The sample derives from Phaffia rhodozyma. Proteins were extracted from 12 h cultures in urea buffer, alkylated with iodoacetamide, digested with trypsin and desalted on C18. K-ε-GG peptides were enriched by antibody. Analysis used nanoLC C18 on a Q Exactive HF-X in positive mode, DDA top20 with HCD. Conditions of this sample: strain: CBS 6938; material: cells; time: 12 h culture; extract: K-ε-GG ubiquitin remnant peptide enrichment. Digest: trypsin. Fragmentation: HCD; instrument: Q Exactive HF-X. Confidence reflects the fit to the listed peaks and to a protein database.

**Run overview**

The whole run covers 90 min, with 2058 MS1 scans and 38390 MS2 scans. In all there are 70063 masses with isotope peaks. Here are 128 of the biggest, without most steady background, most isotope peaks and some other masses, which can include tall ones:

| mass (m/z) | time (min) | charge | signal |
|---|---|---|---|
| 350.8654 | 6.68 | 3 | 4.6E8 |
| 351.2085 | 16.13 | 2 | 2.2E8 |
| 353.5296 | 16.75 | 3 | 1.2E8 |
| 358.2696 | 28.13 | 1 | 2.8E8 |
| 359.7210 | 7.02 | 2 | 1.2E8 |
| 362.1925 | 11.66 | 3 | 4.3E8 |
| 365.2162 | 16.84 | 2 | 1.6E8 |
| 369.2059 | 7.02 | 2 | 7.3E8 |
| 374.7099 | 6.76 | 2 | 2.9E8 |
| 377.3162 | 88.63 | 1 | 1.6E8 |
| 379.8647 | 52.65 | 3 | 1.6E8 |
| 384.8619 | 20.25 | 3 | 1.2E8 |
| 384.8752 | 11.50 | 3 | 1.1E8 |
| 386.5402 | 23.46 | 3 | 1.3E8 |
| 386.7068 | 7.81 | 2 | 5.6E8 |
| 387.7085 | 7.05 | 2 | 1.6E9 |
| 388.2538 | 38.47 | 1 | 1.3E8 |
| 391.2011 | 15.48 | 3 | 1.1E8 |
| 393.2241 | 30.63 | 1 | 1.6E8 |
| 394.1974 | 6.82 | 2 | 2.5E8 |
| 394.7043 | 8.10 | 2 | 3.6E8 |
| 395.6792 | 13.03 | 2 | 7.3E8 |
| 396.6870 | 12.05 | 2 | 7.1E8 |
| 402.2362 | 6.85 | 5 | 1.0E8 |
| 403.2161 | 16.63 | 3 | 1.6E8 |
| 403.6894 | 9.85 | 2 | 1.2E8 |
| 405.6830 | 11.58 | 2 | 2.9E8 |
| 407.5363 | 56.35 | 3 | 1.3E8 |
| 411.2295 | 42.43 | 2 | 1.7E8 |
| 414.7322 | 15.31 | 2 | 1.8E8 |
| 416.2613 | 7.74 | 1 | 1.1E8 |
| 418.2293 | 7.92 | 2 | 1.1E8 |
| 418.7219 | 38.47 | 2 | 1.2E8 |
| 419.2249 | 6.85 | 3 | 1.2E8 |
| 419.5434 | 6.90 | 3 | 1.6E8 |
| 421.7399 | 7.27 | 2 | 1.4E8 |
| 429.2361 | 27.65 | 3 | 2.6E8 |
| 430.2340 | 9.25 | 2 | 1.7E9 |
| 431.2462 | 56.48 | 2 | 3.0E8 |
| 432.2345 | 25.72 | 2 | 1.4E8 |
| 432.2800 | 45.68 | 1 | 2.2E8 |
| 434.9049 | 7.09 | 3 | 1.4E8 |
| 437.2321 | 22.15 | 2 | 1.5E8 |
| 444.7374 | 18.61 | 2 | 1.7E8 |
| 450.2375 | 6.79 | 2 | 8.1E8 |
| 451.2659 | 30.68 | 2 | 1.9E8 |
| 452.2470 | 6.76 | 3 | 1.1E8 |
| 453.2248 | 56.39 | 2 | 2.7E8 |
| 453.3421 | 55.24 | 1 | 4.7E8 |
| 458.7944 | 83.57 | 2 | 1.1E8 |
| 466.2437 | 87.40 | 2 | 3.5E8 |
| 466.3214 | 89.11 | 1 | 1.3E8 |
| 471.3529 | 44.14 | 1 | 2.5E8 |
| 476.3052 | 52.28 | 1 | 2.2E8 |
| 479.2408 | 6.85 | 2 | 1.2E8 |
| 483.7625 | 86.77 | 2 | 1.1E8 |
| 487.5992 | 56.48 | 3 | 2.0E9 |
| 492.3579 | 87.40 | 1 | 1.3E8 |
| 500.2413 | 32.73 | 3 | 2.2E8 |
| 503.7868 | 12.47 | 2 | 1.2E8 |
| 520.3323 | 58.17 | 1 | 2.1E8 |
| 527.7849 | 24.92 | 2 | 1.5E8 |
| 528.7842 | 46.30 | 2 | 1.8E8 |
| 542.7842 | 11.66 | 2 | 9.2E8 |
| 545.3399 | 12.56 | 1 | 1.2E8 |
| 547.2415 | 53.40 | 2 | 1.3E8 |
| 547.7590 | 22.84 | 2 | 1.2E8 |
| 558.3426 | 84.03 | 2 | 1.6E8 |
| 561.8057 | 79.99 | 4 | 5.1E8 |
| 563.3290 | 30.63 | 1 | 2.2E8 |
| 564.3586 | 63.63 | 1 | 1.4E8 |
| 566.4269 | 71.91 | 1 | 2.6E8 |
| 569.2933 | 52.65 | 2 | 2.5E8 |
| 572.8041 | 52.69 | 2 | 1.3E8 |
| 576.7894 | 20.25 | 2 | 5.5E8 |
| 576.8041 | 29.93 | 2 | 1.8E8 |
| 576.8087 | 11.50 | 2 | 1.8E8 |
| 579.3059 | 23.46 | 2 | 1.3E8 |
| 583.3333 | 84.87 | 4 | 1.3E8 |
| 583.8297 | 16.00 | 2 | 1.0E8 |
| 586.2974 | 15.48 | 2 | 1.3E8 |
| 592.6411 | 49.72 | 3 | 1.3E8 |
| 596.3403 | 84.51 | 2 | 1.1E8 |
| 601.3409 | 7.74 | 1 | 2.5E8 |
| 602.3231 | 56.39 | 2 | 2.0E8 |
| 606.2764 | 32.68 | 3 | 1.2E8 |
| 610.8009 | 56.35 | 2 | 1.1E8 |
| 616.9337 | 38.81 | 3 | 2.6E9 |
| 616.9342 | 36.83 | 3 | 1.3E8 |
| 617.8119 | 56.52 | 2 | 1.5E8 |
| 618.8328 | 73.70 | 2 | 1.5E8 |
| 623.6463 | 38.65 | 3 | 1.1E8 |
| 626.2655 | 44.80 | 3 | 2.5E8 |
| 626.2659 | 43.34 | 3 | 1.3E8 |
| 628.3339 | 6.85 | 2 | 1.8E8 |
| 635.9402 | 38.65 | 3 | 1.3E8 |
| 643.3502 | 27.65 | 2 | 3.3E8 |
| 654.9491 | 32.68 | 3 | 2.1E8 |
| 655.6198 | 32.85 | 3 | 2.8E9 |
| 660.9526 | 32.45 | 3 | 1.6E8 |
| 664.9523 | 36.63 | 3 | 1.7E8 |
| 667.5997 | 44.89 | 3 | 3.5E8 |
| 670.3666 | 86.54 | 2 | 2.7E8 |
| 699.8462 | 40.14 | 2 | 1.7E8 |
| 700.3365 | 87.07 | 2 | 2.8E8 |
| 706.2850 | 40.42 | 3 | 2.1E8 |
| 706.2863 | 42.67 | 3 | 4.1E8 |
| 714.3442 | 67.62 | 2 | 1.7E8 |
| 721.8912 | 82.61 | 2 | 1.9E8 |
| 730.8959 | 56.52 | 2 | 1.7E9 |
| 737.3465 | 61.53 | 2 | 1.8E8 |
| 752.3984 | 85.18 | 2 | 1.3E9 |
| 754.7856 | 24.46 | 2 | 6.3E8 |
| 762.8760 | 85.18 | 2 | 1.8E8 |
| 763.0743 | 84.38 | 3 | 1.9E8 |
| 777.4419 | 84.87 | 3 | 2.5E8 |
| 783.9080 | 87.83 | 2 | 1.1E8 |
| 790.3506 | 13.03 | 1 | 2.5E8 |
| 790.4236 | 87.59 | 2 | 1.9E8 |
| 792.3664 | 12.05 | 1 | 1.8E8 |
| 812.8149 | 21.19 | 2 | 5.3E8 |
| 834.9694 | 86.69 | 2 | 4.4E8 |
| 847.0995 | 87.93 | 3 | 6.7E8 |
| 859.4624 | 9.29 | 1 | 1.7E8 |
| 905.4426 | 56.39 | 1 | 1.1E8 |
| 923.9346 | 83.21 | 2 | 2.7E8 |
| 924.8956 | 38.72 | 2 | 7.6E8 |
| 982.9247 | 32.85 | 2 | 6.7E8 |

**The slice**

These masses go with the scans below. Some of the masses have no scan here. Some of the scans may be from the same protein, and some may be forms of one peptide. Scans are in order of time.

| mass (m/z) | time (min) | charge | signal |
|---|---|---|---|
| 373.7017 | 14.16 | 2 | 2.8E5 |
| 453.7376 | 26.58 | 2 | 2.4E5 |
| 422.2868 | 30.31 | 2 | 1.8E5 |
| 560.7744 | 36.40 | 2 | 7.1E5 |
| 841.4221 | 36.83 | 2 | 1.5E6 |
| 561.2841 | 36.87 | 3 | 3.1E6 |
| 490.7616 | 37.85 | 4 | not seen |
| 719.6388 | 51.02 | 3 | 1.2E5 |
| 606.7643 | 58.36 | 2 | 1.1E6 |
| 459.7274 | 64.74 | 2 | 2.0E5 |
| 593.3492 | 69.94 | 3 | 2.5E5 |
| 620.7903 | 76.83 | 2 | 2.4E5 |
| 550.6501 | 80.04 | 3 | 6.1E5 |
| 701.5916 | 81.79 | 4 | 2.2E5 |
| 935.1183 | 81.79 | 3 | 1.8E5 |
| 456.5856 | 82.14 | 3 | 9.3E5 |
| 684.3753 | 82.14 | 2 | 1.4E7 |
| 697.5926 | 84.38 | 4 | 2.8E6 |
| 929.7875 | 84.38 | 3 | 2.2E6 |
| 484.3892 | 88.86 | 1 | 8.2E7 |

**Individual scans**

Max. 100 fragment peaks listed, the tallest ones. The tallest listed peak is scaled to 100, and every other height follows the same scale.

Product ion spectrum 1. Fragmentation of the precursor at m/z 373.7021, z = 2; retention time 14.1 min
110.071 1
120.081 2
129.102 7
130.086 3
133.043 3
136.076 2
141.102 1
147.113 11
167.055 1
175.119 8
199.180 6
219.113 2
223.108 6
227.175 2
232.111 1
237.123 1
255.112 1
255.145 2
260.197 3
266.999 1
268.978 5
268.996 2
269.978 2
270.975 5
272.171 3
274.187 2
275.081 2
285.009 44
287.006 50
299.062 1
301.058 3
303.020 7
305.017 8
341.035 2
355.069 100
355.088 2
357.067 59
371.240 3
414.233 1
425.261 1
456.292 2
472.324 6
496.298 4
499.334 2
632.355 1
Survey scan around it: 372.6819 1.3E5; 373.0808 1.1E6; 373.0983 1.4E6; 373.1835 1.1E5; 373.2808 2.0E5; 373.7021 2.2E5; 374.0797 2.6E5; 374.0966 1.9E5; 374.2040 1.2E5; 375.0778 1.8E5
Peptide matches: {"GGC[Carbamidomethyl]VVVR": 0.90}
Source protein: Glycoside hydrolase family 63 protein (A0A0F7SUM5, Phaffia rhodozyma)
What each peak is: 133.043 -> imm C(cam) | 175.119 -> y1 | 274.187 -> y2 | 275.081 -> b3 | 472.324 -> y4 | 632.355 -> y5

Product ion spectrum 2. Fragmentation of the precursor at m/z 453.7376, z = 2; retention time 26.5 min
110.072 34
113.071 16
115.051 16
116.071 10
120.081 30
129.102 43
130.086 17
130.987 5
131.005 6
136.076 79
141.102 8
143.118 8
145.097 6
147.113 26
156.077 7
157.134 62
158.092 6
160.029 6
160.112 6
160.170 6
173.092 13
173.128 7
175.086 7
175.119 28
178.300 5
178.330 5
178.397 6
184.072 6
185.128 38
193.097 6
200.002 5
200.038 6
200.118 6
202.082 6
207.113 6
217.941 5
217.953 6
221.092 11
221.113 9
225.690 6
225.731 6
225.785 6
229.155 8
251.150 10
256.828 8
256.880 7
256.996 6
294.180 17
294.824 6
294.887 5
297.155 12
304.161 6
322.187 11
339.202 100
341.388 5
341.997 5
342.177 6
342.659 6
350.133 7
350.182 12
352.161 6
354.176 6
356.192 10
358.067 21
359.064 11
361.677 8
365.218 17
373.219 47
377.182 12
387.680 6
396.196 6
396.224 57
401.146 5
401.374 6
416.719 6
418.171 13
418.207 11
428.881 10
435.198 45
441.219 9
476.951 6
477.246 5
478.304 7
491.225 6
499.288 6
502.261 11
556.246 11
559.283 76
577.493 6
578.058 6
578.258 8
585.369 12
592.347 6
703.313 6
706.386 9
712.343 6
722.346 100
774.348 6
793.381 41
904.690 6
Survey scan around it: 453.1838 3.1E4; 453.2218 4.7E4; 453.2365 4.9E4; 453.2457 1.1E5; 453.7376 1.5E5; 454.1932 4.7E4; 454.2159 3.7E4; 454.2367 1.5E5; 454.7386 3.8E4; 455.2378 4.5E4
Peptide matches: {"LAYGEPTR": 0.99}
Source protein: Prtase-like protein (A0A0F7SFV3, Phaffia rhodozyma)
What each peak is: 136.076 -> imm Y | 157.134 -> a2 | 158.092 -> y1-17 | 175.119 -> y1 | 185.128 -> b2 | 350.133 -> int(YGE) | 356.192 -> y3-17 | 361.677 -> y6^2+ | 373.219 -> y3 | 502.261 -> y4 | 559.283 -> y5 | 722.346 -> y6 | 793.381 -> y7

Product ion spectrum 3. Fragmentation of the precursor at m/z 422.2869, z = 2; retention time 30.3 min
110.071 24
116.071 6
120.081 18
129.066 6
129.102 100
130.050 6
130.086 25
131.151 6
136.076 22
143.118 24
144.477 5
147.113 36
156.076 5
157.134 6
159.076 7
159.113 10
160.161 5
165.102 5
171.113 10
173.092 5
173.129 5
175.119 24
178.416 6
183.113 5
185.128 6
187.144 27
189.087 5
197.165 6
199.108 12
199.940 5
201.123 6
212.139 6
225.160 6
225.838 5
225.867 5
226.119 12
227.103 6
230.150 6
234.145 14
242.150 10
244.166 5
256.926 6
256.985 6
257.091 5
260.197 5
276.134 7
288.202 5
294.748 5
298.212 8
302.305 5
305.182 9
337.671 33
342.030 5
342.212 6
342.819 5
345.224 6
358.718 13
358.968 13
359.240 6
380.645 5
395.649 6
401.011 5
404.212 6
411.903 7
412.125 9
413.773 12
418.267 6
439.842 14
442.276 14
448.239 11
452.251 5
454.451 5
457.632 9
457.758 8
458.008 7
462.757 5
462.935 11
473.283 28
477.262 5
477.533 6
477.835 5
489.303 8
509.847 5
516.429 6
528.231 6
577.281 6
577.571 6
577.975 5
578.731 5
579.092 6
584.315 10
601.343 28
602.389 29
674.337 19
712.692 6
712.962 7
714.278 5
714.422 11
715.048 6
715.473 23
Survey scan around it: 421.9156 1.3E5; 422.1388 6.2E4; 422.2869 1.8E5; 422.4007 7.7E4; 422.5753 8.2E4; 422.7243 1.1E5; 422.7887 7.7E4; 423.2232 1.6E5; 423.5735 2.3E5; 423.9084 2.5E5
Peptide matches: {"KLLALASK": 0.99}
Source protein: Glycoside hydrolase family 63 protein (A0A0F7SUM5, Phaffia rhodozyma)
What each peak is: 129.102 -> y1-18 | 130.086 -> y1-17 | 147.113 -> y1 | 201.123 -> y4-17^2+ | 225.160 -> b2-17 | 234.145 -> y2 | 305.182 -> y3 | 413.773 -> parent-17^2+ | 418.267 -> y4 | 489.303 -> y5 | 602.389 -> y6 | 715.473 -> y7

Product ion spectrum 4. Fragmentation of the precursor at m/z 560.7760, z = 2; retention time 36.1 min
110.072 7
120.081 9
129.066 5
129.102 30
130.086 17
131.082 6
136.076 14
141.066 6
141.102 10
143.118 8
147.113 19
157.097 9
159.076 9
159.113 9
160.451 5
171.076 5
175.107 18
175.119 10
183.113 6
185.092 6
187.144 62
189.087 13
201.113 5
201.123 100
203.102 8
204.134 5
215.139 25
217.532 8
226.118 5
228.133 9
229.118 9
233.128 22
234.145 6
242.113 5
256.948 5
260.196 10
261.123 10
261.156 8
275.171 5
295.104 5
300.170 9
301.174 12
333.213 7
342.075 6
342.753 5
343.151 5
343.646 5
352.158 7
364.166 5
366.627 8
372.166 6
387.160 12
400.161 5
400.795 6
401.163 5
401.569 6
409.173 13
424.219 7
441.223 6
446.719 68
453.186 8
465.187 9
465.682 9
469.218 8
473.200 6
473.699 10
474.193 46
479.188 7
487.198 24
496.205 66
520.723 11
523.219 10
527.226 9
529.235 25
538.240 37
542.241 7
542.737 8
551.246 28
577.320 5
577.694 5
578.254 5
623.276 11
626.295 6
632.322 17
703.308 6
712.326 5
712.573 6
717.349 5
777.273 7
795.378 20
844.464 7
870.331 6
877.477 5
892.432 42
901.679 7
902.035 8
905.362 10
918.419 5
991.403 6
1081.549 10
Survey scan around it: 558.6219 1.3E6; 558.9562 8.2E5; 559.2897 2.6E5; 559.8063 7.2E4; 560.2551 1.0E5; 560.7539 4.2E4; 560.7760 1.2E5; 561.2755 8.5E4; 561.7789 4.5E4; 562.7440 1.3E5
Peptide matches: {"DIPYAHYNK": 0.99}
Source protein: Eukaryotic translation initiation factor 3 subunit D (A0A0F7SMQ5, Phaffia rhodozyma)
What each peak is: 110.072 -> imm H | 129.102 -> y1-18 | 130.086 -> y1-17 | 136.076 -> imm Y | 147.113 -> y1 | 201.123 -> a2 | 229.118 -> b2 | 261.156 -> y2 | 372.166 -> int(YAH) | 424.219 -> y3 | 446.719 -> y7^2+ | 469.218 -> int(PYAH) | 795.378 -> y6 | 892.432 -> y7

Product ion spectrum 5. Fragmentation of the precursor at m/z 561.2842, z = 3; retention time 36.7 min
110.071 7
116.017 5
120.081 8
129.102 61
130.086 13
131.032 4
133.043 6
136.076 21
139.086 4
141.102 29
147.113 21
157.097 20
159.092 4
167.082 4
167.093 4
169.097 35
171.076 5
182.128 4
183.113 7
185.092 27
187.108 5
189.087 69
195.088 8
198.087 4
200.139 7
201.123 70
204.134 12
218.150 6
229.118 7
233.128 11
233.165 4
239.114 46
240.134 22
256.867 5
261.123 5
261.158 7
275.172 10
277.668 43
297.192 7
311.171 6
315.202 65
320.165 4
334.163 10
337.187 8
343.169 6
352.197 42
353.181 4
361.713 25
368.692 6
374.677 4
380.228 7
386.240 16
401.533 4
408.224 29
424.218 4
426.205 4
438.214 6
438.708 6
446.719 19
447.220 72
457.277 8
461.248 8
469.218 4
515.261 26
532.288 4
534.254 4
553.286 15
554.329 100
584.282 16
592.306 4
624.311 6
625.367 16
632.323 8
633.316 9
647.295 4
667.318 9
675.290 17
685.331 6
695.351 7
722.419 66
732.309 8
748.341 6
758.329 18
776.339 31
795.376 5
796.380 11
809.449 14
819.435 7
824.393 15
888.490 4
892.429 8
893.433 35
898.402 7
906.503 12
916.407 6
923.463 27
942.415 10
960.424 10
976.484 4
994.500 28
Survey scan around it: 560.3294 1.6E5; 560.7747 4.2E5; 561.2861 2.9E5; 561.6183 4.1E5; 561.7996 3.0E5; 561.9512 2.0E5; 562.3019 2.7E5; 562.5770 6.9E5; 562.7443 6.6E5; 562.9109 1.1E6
Peptide matches: {"THLYC[Carbamidomethyl]TPSPAPAAPAK": 0.99}
Source protein: Glycoside hydrolase family 63 protein (A0A0F7SUM5, Phaffia rhodozyma)
What each peak is: 110.071 -> imm H | 129.102 -> y1-18 | 130.086 -> y1-17 | 133.043 -> imm C(cam) | 136.076 -> imm Y | 141.102 -> int(PA-28) | 147.113 -> y1 | 157.097 -> int(PS-28) | 167.082 -> int(PS-18) | 169.097 -> int(PA) | 185.092 -> int(PS) | 201.123 -> y2-17 | 218.150 -> y2 | 239.114 -> b2 | 240.134 -> int(APA) | 277.668 -> y6^2+ | 297.192 -> y3-18 | 311.171 -> int(APAA) | 315.202 -> y3 | 337.187 -> int(PAPA) | 352.197 -> b3 | 353.181 -> int(PSPA) | 361.713 -> y8^2+ | 386.240 -> y4 | 408.224 -> int(PAPAA) | 457.277 -> y5 | 515.261 -> b4 | 554.329 -> y6 | 625.367 -> y7 | 647.295 -> a5 | 675.290 -> b5 | 722.419 -> y8 | 748.341 -> a6 | 758.329 -> b6-18 | 776.339 -> b6 | 809.449 -> y9 | 888.490 -> y10-18 | 906.503 -> y10 | 942.415 -> b8-18 | 960.424 -> b8
Probably co-isolated: KAVEAYWAGK, 2+, precursor 561.80. Ions: 200.139 -> b2 | 204.134 -> y2 | 275.172 -> y3 | 461.248 -> y4 | 624.311 -> y5 | 695.351 -> y6 | 824.393 -> y7 | 923.463 -> y8 | 976.484 -> b9 | 994.500 -> y9

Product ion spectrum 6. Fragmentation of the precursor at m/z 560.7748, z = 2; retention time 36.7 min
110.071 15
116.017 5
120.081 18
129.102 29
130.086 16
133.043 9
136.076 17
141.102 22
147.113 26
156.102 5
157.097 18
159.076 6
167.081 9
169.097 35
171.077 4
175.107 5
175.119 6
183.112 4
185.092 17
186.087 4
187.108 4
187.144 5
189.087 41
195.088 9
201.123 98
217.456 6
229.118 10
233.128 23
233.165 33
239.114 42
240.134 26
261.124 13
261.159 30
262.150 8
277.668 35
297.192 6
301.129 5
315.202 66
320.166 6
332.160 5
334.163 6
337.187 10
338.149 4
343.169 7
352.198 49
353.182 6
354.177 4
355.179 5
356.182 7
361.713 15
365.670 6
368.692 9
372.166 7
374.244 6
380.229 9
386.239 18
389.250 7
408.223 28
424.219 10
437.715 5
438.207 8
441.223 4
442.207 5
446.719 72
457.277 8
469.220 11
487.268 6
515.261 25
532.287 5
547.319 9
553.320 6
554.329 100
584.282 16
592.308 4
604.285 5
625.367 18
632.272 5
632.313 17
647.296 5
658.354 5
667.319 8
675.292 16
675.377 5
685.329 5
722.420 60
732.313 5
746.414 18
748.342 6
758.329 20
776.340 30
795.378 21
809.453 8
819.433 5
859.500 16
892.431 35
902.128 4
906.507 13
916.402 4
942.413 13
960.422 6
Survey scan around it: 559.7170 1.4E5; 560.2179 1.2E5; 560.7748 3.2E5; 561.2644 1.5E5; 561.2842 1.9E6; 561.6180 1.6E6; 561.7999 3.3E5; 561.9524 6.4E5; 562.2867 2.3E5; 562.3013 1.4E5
The same precursor as scan 4. Shared peaks include that scan's b2, y1, y3, y6, y7 and y7^2+.
Peptide matches: {"DIPYAHYNK": 0.99}
Source protein: Eukaryotic translation initiation factor 3 subunit D (A0A0F7SMQ5, Phaffia rhodozyma)
What each peak is: 110.071 -> imm H | 129.102 -> y1-18 | 130.086 -> y1-17 | 136.076 -> imm Y | 147.113 -> y1 | 201.123 -> a2 | 229.118 -> b2 | 332.160 -> int(PYA) | 372.166 -> int(YAH) | 424.219 -> y3 | 438.207 -> y7-17^2+ | 446.719 -> y7^2+ | 469.220 -> int(PYAH) | 632.313 -> y5 | 795.378 -> y6 | 892.431 -> y7
Probably co-isolated: THLYC[Carbamidomethyl]TPSPAPAAPAK, 3+, precursor 561.28. Ions: 239.114 -> b2 | 315.202 -> y3 | 352.198 -> b3 | 386.239 -> y4 | 457.277 -> y5 | 515.261 -> b4 | 554.329 -> y6 | 625.367 -> y7 | 675.292 -> b5 | 722.420 -> y8 | 776.340 -> b6 | 809.453 -> y9 | 906.507 -> y10 | 960.422 -> b8

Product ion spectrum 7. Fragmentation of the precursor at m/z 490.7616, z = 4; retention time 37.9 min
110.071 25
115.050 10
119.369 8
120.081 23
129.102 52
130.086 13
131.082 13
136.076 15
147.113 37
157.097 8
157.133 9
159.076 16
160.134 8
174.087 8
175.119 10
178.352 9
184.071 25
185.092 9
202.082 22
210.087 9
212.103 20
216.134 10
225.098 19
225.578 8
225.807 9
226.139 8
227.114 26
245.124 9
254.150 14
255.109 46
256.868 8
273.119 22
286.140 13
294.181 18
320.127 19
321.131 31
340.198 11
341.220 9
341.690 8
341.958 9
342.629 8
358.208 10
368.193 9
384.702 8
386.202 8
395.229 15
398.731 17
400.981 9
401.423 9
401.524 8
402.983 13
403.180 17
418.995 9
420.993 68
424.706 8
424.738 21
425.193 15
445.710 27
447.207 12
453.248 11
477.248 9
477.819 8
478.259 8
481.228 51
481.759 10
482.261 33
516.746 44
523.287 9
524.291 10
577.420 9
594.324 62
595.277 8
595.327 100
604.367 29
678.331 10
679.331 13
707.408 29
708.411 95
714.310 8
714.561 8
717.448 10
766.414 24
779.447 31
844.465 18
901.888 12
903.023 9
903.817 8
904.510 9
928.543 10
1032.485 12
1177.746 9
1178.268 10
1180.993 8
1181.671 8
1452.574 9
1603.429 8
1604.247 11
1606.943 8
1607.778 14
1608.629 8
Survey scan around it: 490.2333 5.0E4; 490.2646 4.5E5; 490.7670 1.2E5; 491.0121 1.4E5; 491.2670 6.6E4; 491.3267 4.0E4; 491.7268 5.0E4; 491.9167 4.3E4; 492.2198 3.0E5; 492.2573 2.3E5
Peptide matches: {"SHRPAEPDAAPNLSELKK": 0.99}
Source protein: Glycoside hydrolase family 63 protein (A0A0F7SUM5, Phaffia rhodozyma)
What each peak is: 110.071 -> imm H | 129.102 -> y1-18 | 130.086 -> y1-17 | 147.113 -> y1 | 225.098 -> b2 | 445.710 -> b8^2+ | 481.228 -> b9^2+ | 516.746 -> b10^2+ | 604.367 -> y5 | 678.331 -> b6 | 717.448 -> y6 | 928.543 -> y8 | 1032.485 -> b10

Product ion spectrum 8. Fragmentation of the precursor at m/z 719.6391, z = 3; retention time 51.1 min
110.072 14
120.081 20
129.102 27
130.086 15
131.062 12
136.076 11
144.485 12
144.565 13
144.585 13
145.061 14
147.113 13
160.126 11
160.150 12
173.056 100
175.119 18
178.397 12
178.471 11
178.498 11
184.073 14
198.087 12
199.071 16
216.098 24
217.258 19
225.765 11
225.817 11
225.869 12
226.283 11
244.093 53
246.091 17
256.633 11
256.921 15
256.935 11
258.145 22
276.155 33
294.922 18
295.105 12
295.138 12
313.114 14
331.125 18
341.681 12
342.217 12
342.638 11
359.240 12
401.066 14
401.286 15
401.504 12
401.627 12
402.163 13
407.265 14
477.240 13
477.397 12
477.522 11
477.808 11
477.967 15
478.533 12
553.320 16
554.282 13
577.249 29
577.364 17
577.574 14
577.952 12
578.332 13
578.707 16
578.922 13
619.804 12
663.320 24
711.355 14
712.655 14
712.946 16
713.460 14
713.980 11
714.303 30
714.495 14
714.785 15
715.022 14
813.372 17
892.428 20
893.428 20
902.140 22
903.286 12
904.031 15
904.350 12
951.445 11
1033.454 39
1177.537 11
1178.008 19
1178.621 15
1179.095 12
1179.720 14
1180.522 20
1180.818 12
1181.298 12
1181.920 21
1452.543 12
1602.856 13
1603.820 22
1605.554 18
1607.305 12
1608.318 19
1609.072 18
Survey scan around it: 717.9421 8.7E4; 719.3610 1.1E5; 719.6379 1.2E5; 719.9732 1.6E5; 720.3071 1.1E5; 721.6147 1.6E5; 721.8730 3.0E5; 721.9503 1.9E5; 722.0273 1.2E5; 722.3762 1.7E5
Peptide matches: {"DGASSGTTNDAFGYVHGEDEK": 0.99}
Source protein: Eukaryotic translation initiation factor 3 subunit D (A0A0F7SMQ5, Phaffia rhodozyma)
What each peak is: 110.072 -> imm H | 120.081 -> imm F | 129.102 -> y1-18 | 130.086 -> y1-17 | 136.076 -> imm Y | 145.061 -> a2 | 147.113 -> y1 | 173.056 -> b2 | 216.098 -> a3 | 244.093 -> b3 | 258.145 -> y2-18 | 276.155 -> y2 | 313.114 -> b4-18 | 331.125 -> b4 | 402.163 -> int(TNDA) | 577.249 -> y5 | 714.303 -> y6 | 813.372 -> y7 | 1033.454 -> y9 | 1180.522 -> y10

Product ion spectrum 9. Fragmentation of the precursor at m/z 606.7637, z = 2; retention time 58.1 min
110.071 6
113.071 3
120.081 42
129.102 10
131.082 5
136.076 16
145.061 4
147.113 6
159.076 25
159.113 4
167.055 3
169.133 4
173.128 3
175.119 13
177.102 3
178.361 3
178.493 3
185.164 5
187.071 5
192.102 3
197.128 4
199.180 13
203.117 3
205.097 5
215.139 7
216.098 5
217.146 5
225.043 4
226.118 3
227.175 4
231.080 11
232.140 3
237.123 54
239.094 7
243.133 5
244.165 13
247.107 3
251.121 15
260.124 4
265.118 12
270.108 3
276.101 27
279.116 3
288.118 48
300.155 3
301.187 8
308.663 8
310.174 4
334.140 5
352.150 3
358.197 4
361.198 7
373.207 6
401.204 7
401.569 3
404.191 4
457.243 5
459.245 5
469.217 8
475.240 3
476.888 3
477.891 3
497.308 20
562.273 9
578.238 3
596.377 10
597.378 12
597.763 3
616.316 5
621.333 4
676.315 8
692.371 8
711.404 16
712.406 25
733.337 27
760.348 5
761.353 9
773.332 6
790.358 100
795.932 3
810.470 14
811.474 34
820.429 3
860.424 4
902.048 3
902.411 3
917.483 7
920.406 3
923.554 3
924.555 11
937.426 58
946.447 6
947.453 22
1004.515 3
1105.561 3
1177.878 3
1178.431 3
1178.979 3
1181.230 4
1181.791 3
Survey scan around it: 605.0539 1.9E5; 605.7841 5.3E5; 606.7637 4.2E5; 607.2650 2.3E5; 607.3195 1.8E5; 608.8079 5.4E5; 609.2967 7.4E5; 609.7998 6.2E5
Peptide matches: {"SGMFGGNSNWR": 0.99}
Source protein: Glycoside hydrolase family 63 protein (A0A0F7SUM5, Phaffia rhodozyma)
What each peak is: 120.081 -> imm F | 145.061 -> b2 | 175.119 -> y1 | 276.101 -> b3 | 361.198 -> y2 | 469.217 -> y8^2+ | 475.240 -> y3 | 562.273 -> y4 | 597.763 -> parent-18^2+ | 676.315 -> y5 | 733.337 -> y6 | 773.332 -> y7-17 | 790.358 -> y7 | 920.406 -> y8-17 | 937.426 -> y8
Probably co-isolated: TGEIVDVPVGPK, 2+, precursor 605.84. Ions: 147.113 -> y1 | 159.076 -> b2 | 244.165 -> y2 | 288.118 -> b3 | 301.187 -> y3 | 401.204 -> b4 | 497.308 -> y5 | 596.377 -> y6 | 711.404 -> y7 | 810.470 -> y8 | 923.554 -> y9

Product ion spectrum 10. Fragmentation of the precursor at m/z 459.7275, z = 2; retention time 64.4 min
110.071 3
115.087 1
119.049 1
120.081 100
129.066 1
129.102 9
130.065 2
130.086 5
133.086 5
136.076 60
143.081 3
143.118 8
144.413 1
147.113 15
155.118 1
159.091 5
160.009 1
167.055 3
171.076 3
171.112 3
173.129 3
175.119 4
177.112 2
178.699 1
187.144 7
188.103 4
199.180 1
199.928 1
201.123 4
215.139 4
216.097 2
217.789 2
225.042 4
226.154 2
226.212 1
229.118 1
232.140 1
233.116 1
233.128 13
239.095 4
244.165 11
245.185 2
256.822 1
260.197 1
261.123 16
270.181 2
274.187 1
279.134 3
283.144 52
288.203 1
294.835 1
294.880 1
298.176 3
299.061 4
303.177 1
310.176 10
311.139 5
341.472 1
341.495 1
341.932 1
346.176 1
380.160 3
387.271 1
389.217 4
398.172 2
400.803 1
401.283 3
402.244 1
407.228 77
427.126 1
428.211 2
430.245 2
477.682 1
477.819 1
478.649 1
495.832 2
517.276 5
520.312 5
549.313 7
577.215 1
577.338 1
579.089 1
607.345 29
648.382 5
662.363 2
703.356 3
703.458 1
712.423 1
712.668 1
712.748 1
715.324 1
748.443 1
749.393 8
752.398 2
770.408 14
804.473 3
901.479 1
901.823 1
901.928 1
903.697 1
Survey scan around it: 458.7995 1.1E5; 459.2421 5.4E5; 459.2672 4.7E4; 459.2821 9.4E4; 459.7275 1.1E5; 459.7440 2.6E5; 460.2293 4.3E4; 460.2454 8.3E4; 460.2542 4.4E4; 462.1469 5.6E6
Peptide matches: {"NTWSWPK": 0.90}
Source protein: Glycoside hydrolase family 63 protein (A0A0F7SUM5, Phaffia rhodozyma)
What each peak is: 129.102 -> y1-18 | 130.086 -> y1-17 | 147.113 -> y1 | 159.091 -> imm W | 188.103 -> a2 | 216.097 -> b2 | 226.154 -> y2-18 | 244.165 -> y2 | 430.245 -> y3 | 517.276 -> y4 | 703.356 -> y5
Probably co-isolated: LGVVFVAGR, 2+, precursor 459.28. Ions: 171.112 -> b2 | 175.119 -> y1 | 232.140 -> y2 | 270.181 -> b3 | 303.177 -> y3 | 402.244 -> y4 | 549.313 -> y5 | 648.382 -> y6 | 804.473 -> y8

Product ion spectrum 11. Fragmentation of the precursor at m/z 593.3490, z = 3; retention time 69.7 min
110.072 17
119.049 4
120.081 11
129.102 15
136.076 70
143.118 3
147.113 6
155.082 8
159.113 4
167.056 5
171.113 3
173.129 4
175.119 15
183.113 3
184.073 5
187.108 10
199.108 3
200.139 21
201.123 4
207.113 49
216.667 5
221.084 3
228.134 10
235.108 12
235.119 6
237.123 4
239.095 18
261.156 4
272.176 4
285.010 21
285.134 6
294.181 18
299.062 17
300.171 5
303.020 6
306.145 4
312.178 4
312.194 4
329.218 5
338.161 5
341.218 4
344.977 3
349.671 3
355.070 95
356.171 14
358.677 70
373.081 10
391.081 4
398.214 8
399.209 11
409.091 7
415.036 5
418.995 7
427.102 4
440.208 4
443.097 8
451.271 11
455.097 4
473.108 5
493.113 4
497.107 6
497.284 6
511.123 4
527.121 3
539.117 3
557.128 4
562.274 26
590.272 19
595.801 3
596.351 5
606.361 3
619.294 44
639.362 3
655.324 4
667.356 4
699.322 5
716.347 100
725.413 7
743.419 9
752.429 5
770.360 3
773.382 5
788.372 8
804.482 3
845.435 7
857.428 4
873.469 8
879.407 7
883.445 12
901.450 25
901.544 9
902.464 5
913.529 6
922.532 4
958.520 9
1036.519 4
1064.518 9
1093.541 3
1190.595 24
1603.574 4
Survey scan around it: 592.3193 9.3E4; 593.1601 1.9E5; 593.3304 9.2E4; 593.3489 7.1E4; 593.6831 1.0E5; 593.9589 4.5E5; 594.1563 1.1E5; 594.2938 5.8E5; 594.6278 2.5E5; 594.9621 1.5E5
Peptide matches: {"KVTPPTQLGIFVVHNK": 0.90}
Source protein: Prtase-like protein (A0A0F7SFV3, Phaffia rhodozyma)
What each peak is: 110.072 -> imm H | 120.081 -> imm F | 129.102 -> y1-18 | 147.113 -> y1 | 261.156 -> y2 | 312.194 -> b3-17 | 329.218 -> b3 | 398.214 -> y3 | 497.284 -> y4 | 596.351 -> y5 | 606.361 -> b6-18 | 725.413 -> y13^2+ | 743.419 -> y6 | 752.429 -> b7 | 913.529 -> y8 | 922.532 -> b9
Probably co-isolated: SFAFHPTLYPGYSHR, 3+, precursor 593.96. Ions: 175.119 -> y1 | 235.108 -> b2 | 306.145 -> b3 | 312.178 -> y2 | 399.209 -> y3 | 562.274 -> y4 | 590.272 -> b5 | 619.294 -> y5 | 716.347 -> y6 | 788.372 -> b7 | 879.407 -> y7 | 901.450 -> b8 | 1064.518 -> b9 | 1093.541 -> y9 | 1190.595 -> y10

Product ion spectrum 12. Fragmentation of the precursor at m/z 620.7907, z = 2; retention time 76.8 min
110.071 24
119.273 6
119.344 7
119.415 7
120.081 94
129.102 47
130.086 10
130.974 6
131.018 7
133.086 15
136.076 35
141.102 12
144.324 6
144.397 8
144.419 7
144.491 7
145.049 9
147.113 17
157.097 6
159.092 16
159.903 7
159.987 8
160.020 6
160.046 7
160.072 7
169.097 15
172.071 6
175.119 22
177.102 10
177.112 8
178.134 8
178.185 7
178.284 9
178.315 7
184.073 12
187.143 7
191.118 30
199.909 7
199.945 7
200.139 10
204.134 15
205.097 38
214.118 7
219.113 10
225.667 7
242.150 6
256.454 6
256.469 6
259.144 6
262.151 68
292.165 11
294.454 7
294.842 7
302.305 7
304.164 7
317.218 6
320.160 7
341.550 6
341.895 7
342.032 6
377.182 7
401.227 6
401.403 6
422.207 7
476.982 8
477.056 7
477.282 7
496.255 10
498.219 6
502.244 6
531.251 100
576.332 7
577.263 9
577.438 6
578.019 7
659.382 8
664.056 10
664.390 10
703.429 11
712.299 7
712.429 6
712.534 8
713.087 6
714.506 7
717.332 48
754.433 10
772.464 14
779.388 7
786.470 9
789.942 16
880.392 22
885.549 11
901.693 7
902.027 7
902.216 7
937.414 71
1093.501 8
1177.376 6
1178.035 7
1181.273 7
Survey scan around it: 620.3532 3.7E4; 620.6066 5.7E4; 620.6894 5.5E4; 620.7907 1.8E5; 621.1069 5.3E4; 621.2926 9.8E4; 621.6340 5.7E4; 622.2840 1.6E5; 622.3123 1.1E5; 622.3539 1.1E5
Peptide matches: {"FGVGYWPGDSR": 0.99}
Source protein: Glycoside hydrolase family 63 protein (A0A0F7SUM5, Phaffia rhodozyma)
What each peak is: 120.081 -> imm F | 129.102 -> int(GV-28) | 136.076 -> imm Y | 157.097 -> int(GV) | 159.092 -> imm W | 175.119 -> y1 | 177.102 -> a2 | 205.097 -> b2 | 214.118 -> int(GVG) | 262.151 -> y2 | 304.164 -> b3 | 320.160 -> int(VGY) | 377.182 -> y3 | 531.251 -> y5 | 717.332 -> y6 | 880.392 -> y7 | 937.414 -> y8 | 1093.501 -> y10

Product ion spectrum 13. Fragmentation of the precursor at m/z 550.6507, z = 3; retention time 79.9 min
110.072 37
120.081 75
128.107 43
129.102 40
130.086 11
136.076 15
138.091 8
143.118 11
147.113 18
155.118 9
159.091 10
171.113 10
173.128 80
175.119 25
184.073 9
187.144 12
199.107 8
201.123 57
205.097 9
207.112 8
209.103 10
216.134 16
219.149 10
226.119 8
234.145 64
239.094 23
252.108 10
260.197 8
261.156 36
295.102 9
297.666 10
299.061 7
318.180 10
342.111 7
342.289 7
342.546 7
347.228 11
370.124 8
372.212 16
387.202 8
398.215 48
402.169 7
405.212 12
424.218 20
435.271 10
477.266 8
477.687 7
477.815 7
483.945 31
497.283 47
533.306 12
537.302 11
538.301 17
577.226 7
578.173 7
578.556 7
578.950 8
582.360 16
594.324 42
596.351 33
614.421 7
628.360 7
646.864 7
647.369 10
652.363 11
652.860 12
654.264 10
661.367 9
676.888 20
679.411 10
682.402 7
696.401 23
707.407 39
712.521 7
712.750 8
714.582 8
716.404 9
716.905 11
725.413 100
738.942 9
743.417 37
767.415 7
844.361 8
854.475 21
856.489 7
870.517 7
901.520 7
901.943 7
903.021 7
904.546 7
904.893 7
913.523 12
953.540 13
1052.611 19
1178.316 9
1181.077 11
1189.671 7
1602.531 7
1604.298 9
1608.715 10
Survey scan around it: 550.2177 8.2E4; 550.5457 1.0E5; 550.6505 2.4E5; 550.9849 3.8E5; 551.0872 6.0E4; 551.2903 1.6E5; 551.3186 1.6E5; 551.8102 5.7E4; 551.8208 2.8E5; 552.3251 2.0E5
Against scan 11, the neutral mass is about 128.09 Da lighter. Shared peaks include that scan's y1, y2, y3, y4, y5, y6, y8 and y13^2+. Shifted by that mass: that scan's b3 to 201.123 (b2 here).
Peptide matches: {"VTPPTQLGIFVVHNK": 0.99}
Source protein: Prtase-like protein (A0A0F7SFV3, Phaffia rhodozyma)
What each peak is: 110.072 -> imm H | 120.081 -> imm F | 129.102 -> y1-18 | 130.086 -> y1-17 | 147.113 -> y1 | 173.128 -> a2 | 201.123 -> b2 | 261.156 -> y2 | 318.180 -> int(GIF) | 372.212 -> y6^2+ | 398.215 -> y3 | 424.218 -> int(PPTQ) | 483.945 -> y13^3+ | 497.283 -> y4 | 537.302 -> int(PPTQL) | 594.324 -> int(PPTQLG) | 596.351 -> y5 | 628.360 -> y11^2+ | 676.888 -> y12^2+ | 716.404 -> y13-18^2+ | 716.905 -> y13-17^2+ | 725.413 -> y13^2+ | 743.417 -> y6 | 913.523 -> y8

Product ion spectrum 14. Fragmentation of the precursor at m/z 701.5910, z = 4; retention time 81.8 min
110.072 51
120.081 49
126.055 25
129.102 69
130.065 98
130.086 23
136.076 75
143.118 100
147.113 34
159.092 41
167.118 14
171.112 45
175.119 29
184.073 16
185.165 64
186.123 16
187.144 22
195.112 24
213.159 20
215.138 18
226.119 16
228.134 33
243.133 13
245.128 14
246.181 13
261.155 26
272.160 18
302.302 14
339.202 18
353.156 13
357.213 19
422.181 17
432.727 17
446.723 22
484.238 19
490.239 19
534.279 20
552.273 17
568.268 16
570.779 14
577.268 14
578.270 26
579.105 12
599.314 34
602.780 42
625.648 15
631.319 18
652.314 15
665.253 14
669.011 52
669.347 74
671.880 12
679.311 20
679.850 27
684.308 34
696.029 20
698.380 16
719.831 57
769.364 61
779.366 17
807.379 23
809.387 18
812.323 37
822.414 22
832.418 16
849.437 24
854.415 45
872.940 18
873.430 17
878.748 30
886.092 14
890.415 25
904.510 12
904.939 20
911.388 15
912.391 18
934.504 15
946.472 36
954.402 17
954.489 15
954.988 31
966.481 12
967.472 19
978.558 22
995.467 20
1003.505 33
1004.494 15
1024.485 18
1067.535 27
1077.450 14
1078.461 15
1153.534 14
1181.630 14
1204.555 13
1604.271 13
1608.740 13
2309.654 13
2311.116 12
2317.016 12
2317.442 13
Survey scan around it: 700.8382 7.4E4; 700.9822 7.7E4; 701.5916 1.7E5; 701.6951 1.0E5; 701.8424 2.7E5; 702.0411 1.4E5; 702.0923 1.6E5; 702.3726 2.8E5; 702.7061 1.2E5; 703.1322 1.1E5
Peptide matches: {"GLGASHQTGWTGLVAYHIM[Oxidation]QTGVSC[Carbamidomethyl]R": 0.99}
Source protein: Glycoside hydrolase family 63 protein (A0A0F7SUM5, Phaffia rhodozyma)
What each peak is: 110.072 -> imm H | 136.076 -> imm Y | 143.118 -> a2 | 159.092 -> imm W | 171.112 -> b2 | 175.119 -> y1 | 228.134 -> b3 | 272.160 -> int(TGL) | 353.156 -> int(SHQ) | 422.181 -> y3 | 568.268 -> b12-18^2+ | 570.779 -> y10-64^2+ | 577.268 -> b12^2+ | 578.270 -> y5 | 602.780 -> y10^2+ | 652.314 -> y11-64^2+ | 679.311 -> y6 | 684.308 -> y11^2+ | 719.831 -> y12^2+ | 769.364 -> y13^2+ | 807.379 -> y7 | 809.387 -> b9 | 822.414 -> y15-64^2+ | 854.415 -> y15^2+ | 872.940 -> y16-64^2+ | 890.415 -> y8-64 | 904.939 -> y16^2+ | 954.402 -> y8 | 967.472 -> a10 | 995.467 -> b10 | 1153.534 -> b12 | 1204.555 -> y10

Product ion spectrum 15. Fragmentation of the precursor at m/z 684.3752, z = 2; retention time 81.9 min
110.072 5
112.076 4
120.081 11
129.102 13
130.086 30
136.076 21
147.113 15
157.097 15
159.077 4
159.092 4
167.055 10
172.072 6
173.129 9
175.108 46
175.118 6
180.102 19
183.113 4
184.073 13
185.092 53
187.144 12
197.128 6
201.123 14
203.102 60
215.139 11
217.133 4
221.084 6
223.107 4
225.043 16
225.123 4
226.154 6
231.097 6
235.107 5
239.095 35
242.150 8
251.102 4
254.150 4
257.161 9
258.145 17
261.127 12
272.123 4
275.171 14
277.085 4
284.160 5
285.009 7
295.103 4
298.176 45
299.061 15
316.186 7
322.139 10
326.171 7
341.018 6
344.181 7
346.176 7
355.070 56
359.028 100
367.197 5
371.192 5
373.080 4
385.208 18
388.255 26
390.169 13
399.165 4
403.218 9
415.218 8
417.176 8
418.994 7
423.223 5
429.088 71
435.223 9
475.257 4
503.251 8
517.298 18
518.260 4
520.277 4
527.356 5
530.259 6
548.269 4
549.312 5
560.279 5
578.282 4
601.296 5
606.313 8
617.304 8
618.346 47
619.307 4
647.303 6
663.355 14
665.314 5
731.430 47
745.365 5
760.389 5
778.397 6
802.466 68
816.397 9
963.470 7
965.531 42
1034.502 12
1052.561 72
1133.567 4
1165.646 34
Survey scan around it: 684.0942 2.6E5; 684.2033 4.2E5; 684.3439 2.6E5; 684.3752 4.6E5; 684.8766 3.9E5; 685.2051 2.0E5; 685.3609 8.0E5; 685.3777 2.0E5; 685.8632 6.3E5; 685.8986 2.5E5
Peptide matches: {"TTLSYAITELQK": 0.99}
Source protein: Prtase-like protein (A0A0F7SFV3, Phaffia rhodozyma)
What each peak is: 129.102 -> y1-18 | 130.086 -> y1-17 | 136.076 -> imm Y | 147.113 -> y1 | 173.129 -> int(LS-28) | 175.108 -> a2 | 183.113 -> int(LS-18) | 185.092 -> b2-18 | 187.144 -> int(TL-28) | 197.128 -> int(TL-18) | 201.123 -> int(LS) | 203.102 -> b2 | 215.139 -> int(TL) | 223.107 -> int(SY-28) | 231.097 -> int(TE) | 235.107 -> int(YA) | 242.150 -> int(LQ) | 251.102 -> int(SY) | 257.161 -> y2-18 | 258.145 -> y2-17 | 275.171 -> y2 | 298.176 -> b3-18 | 316.186 -> b3 | 322.139 -> int(SYA) | 326.171 -> int(ITE-18) | 344.181 -> int(ITE) | 371.192 -> int(ELQ) | 385.208 -> b4-18 | 388.255 -> y3 | 403.218 -> b4 | 415.218 -> int(AITE) | 435.223 -> int(LSYA) | 517.298 -> y4 | 548.269 -> b5-18 | 618.346 -> y5 | 619.307 -> b6-18 | 731.430 -> y6 | 802.466 -> y7 | 965.531 -> y8 | 1052.561 -> y9 | 1165.646 -> y10

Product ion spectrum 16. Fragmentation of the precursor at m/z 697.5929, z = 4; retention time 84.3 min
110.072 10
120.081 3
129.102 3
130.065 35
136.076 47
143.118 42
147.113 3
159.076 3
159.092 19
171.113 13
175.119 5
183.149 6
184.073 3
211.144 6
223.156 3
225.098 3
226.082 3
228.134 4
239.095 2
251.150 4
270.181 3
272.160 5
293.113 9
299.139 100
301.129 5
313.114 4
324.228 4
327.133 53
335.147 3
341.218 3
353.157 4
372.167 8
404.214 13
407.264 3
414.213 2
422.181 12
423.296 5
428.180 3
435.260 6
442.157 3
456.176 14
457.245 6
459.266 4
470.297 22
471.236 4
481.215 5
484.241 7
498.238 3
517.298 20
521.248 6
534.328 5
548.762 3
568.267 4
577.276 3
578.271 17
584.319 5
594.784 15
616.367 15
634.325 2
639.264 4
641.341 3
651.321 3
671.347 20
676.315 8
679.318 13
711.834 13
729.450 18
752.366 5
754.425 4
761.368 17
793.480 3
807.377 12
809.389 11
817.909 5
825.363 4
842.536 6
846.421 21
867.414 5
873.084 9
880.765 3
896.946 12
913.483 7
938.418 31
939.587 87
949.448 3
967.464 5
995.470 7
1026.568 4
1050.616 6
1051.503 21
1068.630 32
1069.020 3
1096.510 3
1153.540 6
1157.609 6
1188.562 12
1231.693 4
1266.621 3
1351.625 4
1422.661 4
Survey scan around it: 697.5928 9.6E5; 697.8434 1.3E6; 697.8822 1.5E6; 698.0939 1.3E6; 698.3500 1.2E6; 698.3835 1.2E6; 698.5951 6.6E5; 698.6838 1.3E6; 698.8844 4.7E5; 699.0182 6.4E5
Compared with scan 14, the neutral mass is about 15.99 Da lighter. Shared peaks include that scan's b10, b12, b12^2+, y1, y3, y5, y6 and y7. Shifted by that mass, divided by the ion's charge: that scan's y8 to 938.418, y10 to 1188.562, y10^2+ to 594.784, y11^2+ to 676.315, y12^2+ to 711.834.
Peptide matches: {"GLGASHQTGWTGLVAYHIMQTGVSC[Carbamidomethyl]R": 0.99}
Source protein: Glycoside hydrolase family 63 protein (A0A0F7SUM5, Phaffia rhodozyma)
What each peak is: 110.072 -> imm H | 136.076 -> imm Y | 143.118 -> a2 | 159.076 -> int(AS) | 159.092 -> imm W | 171.113 -> b2 | 175.119 -> y1 | 223.156 -> int(HI-28) | 225.098 -> int(SH) | 228.134 -> b3 | 251.150 -> int(HI) | 270.181 -> int(GLV) | 272.160 -> int(TGL) | 301.129 -> int(YH) | 335.147 -> y2 | 341.218 -> int(GLVA) | 353.157 -> int(SHQ) | 372.167 -> int(AYH) | 414.213 -> int(YHI) | 422.181 -> y3 | 471.236 -> int(VAYH) | 498.238 -> b10^2+ | 521.248 -> y4 | 548.762 -> b11^2+ | 568.267 -> b12-18^2+ | 577.276 -> b12^2+ | 578.271 -> y5 | 594.784 -> y10^2+ | 651.321 -> b7 | 676.315 -> y11^2+ | 679.318 -> y6 | 711.834 -> y12^2+ | 752.366 -> b8 | 761.368 -> y13^2+ | 807.377 -> y7 | 809.389 -> b9 | 817.909 -> y14^2+ | 846.421 -> y15^2+ | 873.084 -> y24^3+ | 896.946 -> y16^2+ | 938.418 -> y8 | 995.470 -> b10 | 1051.503 -> y9 | 1069.020 -> y19^2+ | 1096.510 -> b11 | 1153.540 -> b12 | 1188.562 -> y10 | 1266.621 -> b13 | 1351.625 -> y11 | 1422.661 -> y12
Probably co-isolated: YYEPILVIGAEK, 2+, precursor 697.88. Ions: 147.113 -> y1 | 327.133 -> b2 | 404.214 -> y4 | 456.176 -> b3 | 517.298 -> y5 | 616.367 -> y6 | 729.450 -> y7 | 842.536 -> y8 | 939.587 -> y9 | 1068.630 -> y10 | 1231.693 -> y11

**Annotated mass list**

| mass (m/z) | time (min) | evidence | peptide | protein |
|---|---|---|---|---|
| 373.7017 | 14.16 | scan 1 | GGC[Carbamidomethyl]VVVR | Glycoside hydrolase family 63 protein (A0A0F7SUM5) |
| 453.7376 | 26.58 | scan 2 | LAYGEPTR | Prtase-like protein (A0A0F7SFV3) |
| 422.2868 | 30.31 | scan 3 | KLLALASK | Glycoside hydrolase family 63 protein (A0A0F7SUM5) |
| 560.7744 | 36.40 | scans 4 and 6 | DIPYAHYNK | Eukaryotic translation initiation factor 3 subunit D (A0A0F7SMQ5) |
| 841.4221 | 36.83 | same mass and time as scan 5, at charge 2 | THLYC[Carbamidomethyl]TPSPAPAAPAK | Glycoside hydrolase family 63 protein (A0A0F7SUM5) |
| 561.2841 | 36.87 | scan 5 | THLYC[Carbamidomethyl]TPSPAPAAPAK | Glycoside hydrolase family 63 protein (A0A0F7SUM5) |
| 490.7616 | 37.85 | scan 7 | SHRPAEPDAAPNLSELKK | Glycoside hydrolase family 63 protein (A0A0F7SUM5) |
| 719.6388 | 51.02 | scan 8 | DGASSGTTNDAFGYVHGEDEK | Eukaryotic translation initiation factor 3 subunit D (A0A0F7SMQ5) |
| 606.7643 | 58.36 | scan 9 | SGMFGGNSNWR | Glycoside hydrolase family 63 protein (A0A0F7SUM5) |
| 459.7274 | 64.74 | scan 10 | NTWSWPK | Glycoside hydrolase family 63 protein (A0A0F7SUM5) |
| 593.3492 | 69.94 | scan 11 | KVTPPTQLGIFVVHNK | Prtase-like protein (A0A0F7SFV3) |
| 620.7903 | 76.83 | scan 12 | FGVGYWPGDSR | Glycoside hydrolase family 63 protein (A0A0F7SUM5) |
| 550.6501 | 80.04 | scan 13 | VTPPTQLGIFVVHNK | Prtase-like protein (A0A0F7SFV3) |
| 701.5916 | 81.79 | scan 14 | GLGASHQTGWTGLVAYHIM[Oxidation]QTGVSC[Carbamidomethyl]R | Glycoside hydrolase family 63 protein (A0A0F7SUM5) |
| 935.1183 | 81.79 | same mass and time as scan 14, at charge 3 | GLGASHQTGWTGLVAYHIM[Oxidation]QTGVSC[Carbamidomethyl]R | Glycoside hydrolase family 63 protein (A0A0F7SUM5) |
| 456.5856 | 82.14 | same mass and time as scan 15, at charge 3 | TTLSYAITELQK | Prtase-like protein (A0A0F7SFV3) |
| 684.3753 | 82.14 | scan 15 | TTLSYAITELQK | Prtase-like protein (A0A0F7SFV3) |
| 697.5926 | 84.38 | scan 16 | GLGASHQTGWTGLVAYHIMQTGVSC[Carbamidomethyl]R | Glycoside hydrolase family 63 protein (A0A0F7SUM5) |
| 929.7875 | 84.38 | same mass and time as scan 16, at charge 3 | GLGASHQTGWTGLVAYHIMQTGVSC[Carbamidomethyl]R | Glycoside hydrolase family 63 protein (A0A0F7SUM5) |
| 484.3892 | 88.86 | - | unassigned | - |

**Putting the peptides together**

- Scans 1, 3, 5, 7, 9, 10, 12, 14 and 16: 8 peptides of Glycoside hydrolase family 63 protein (A0A0F7SUM5, Phaffia rhodozyma). These scans cover residues 338-344, 370-385, 433-450, 530-536, 919-926, 969-990 and 1085-1110 of its 1159 residues.
- Scans 2, 11, 13 and 15: 4 peptides of Prtase-like protein (A0A0F7SFV3, Phaffia rhodozyma). These scans cover residues 129-140, 155-170 and 210-217 of its 228 residues.
- Scans 4, 6 and 8: 2 peptides of Eukaryotic translation initiation factor 3 subunit D (A0A0F7SMQ5, Phaffia rhodozyma). These scans cover residues 31-39 and 76-96 of its 574 residues.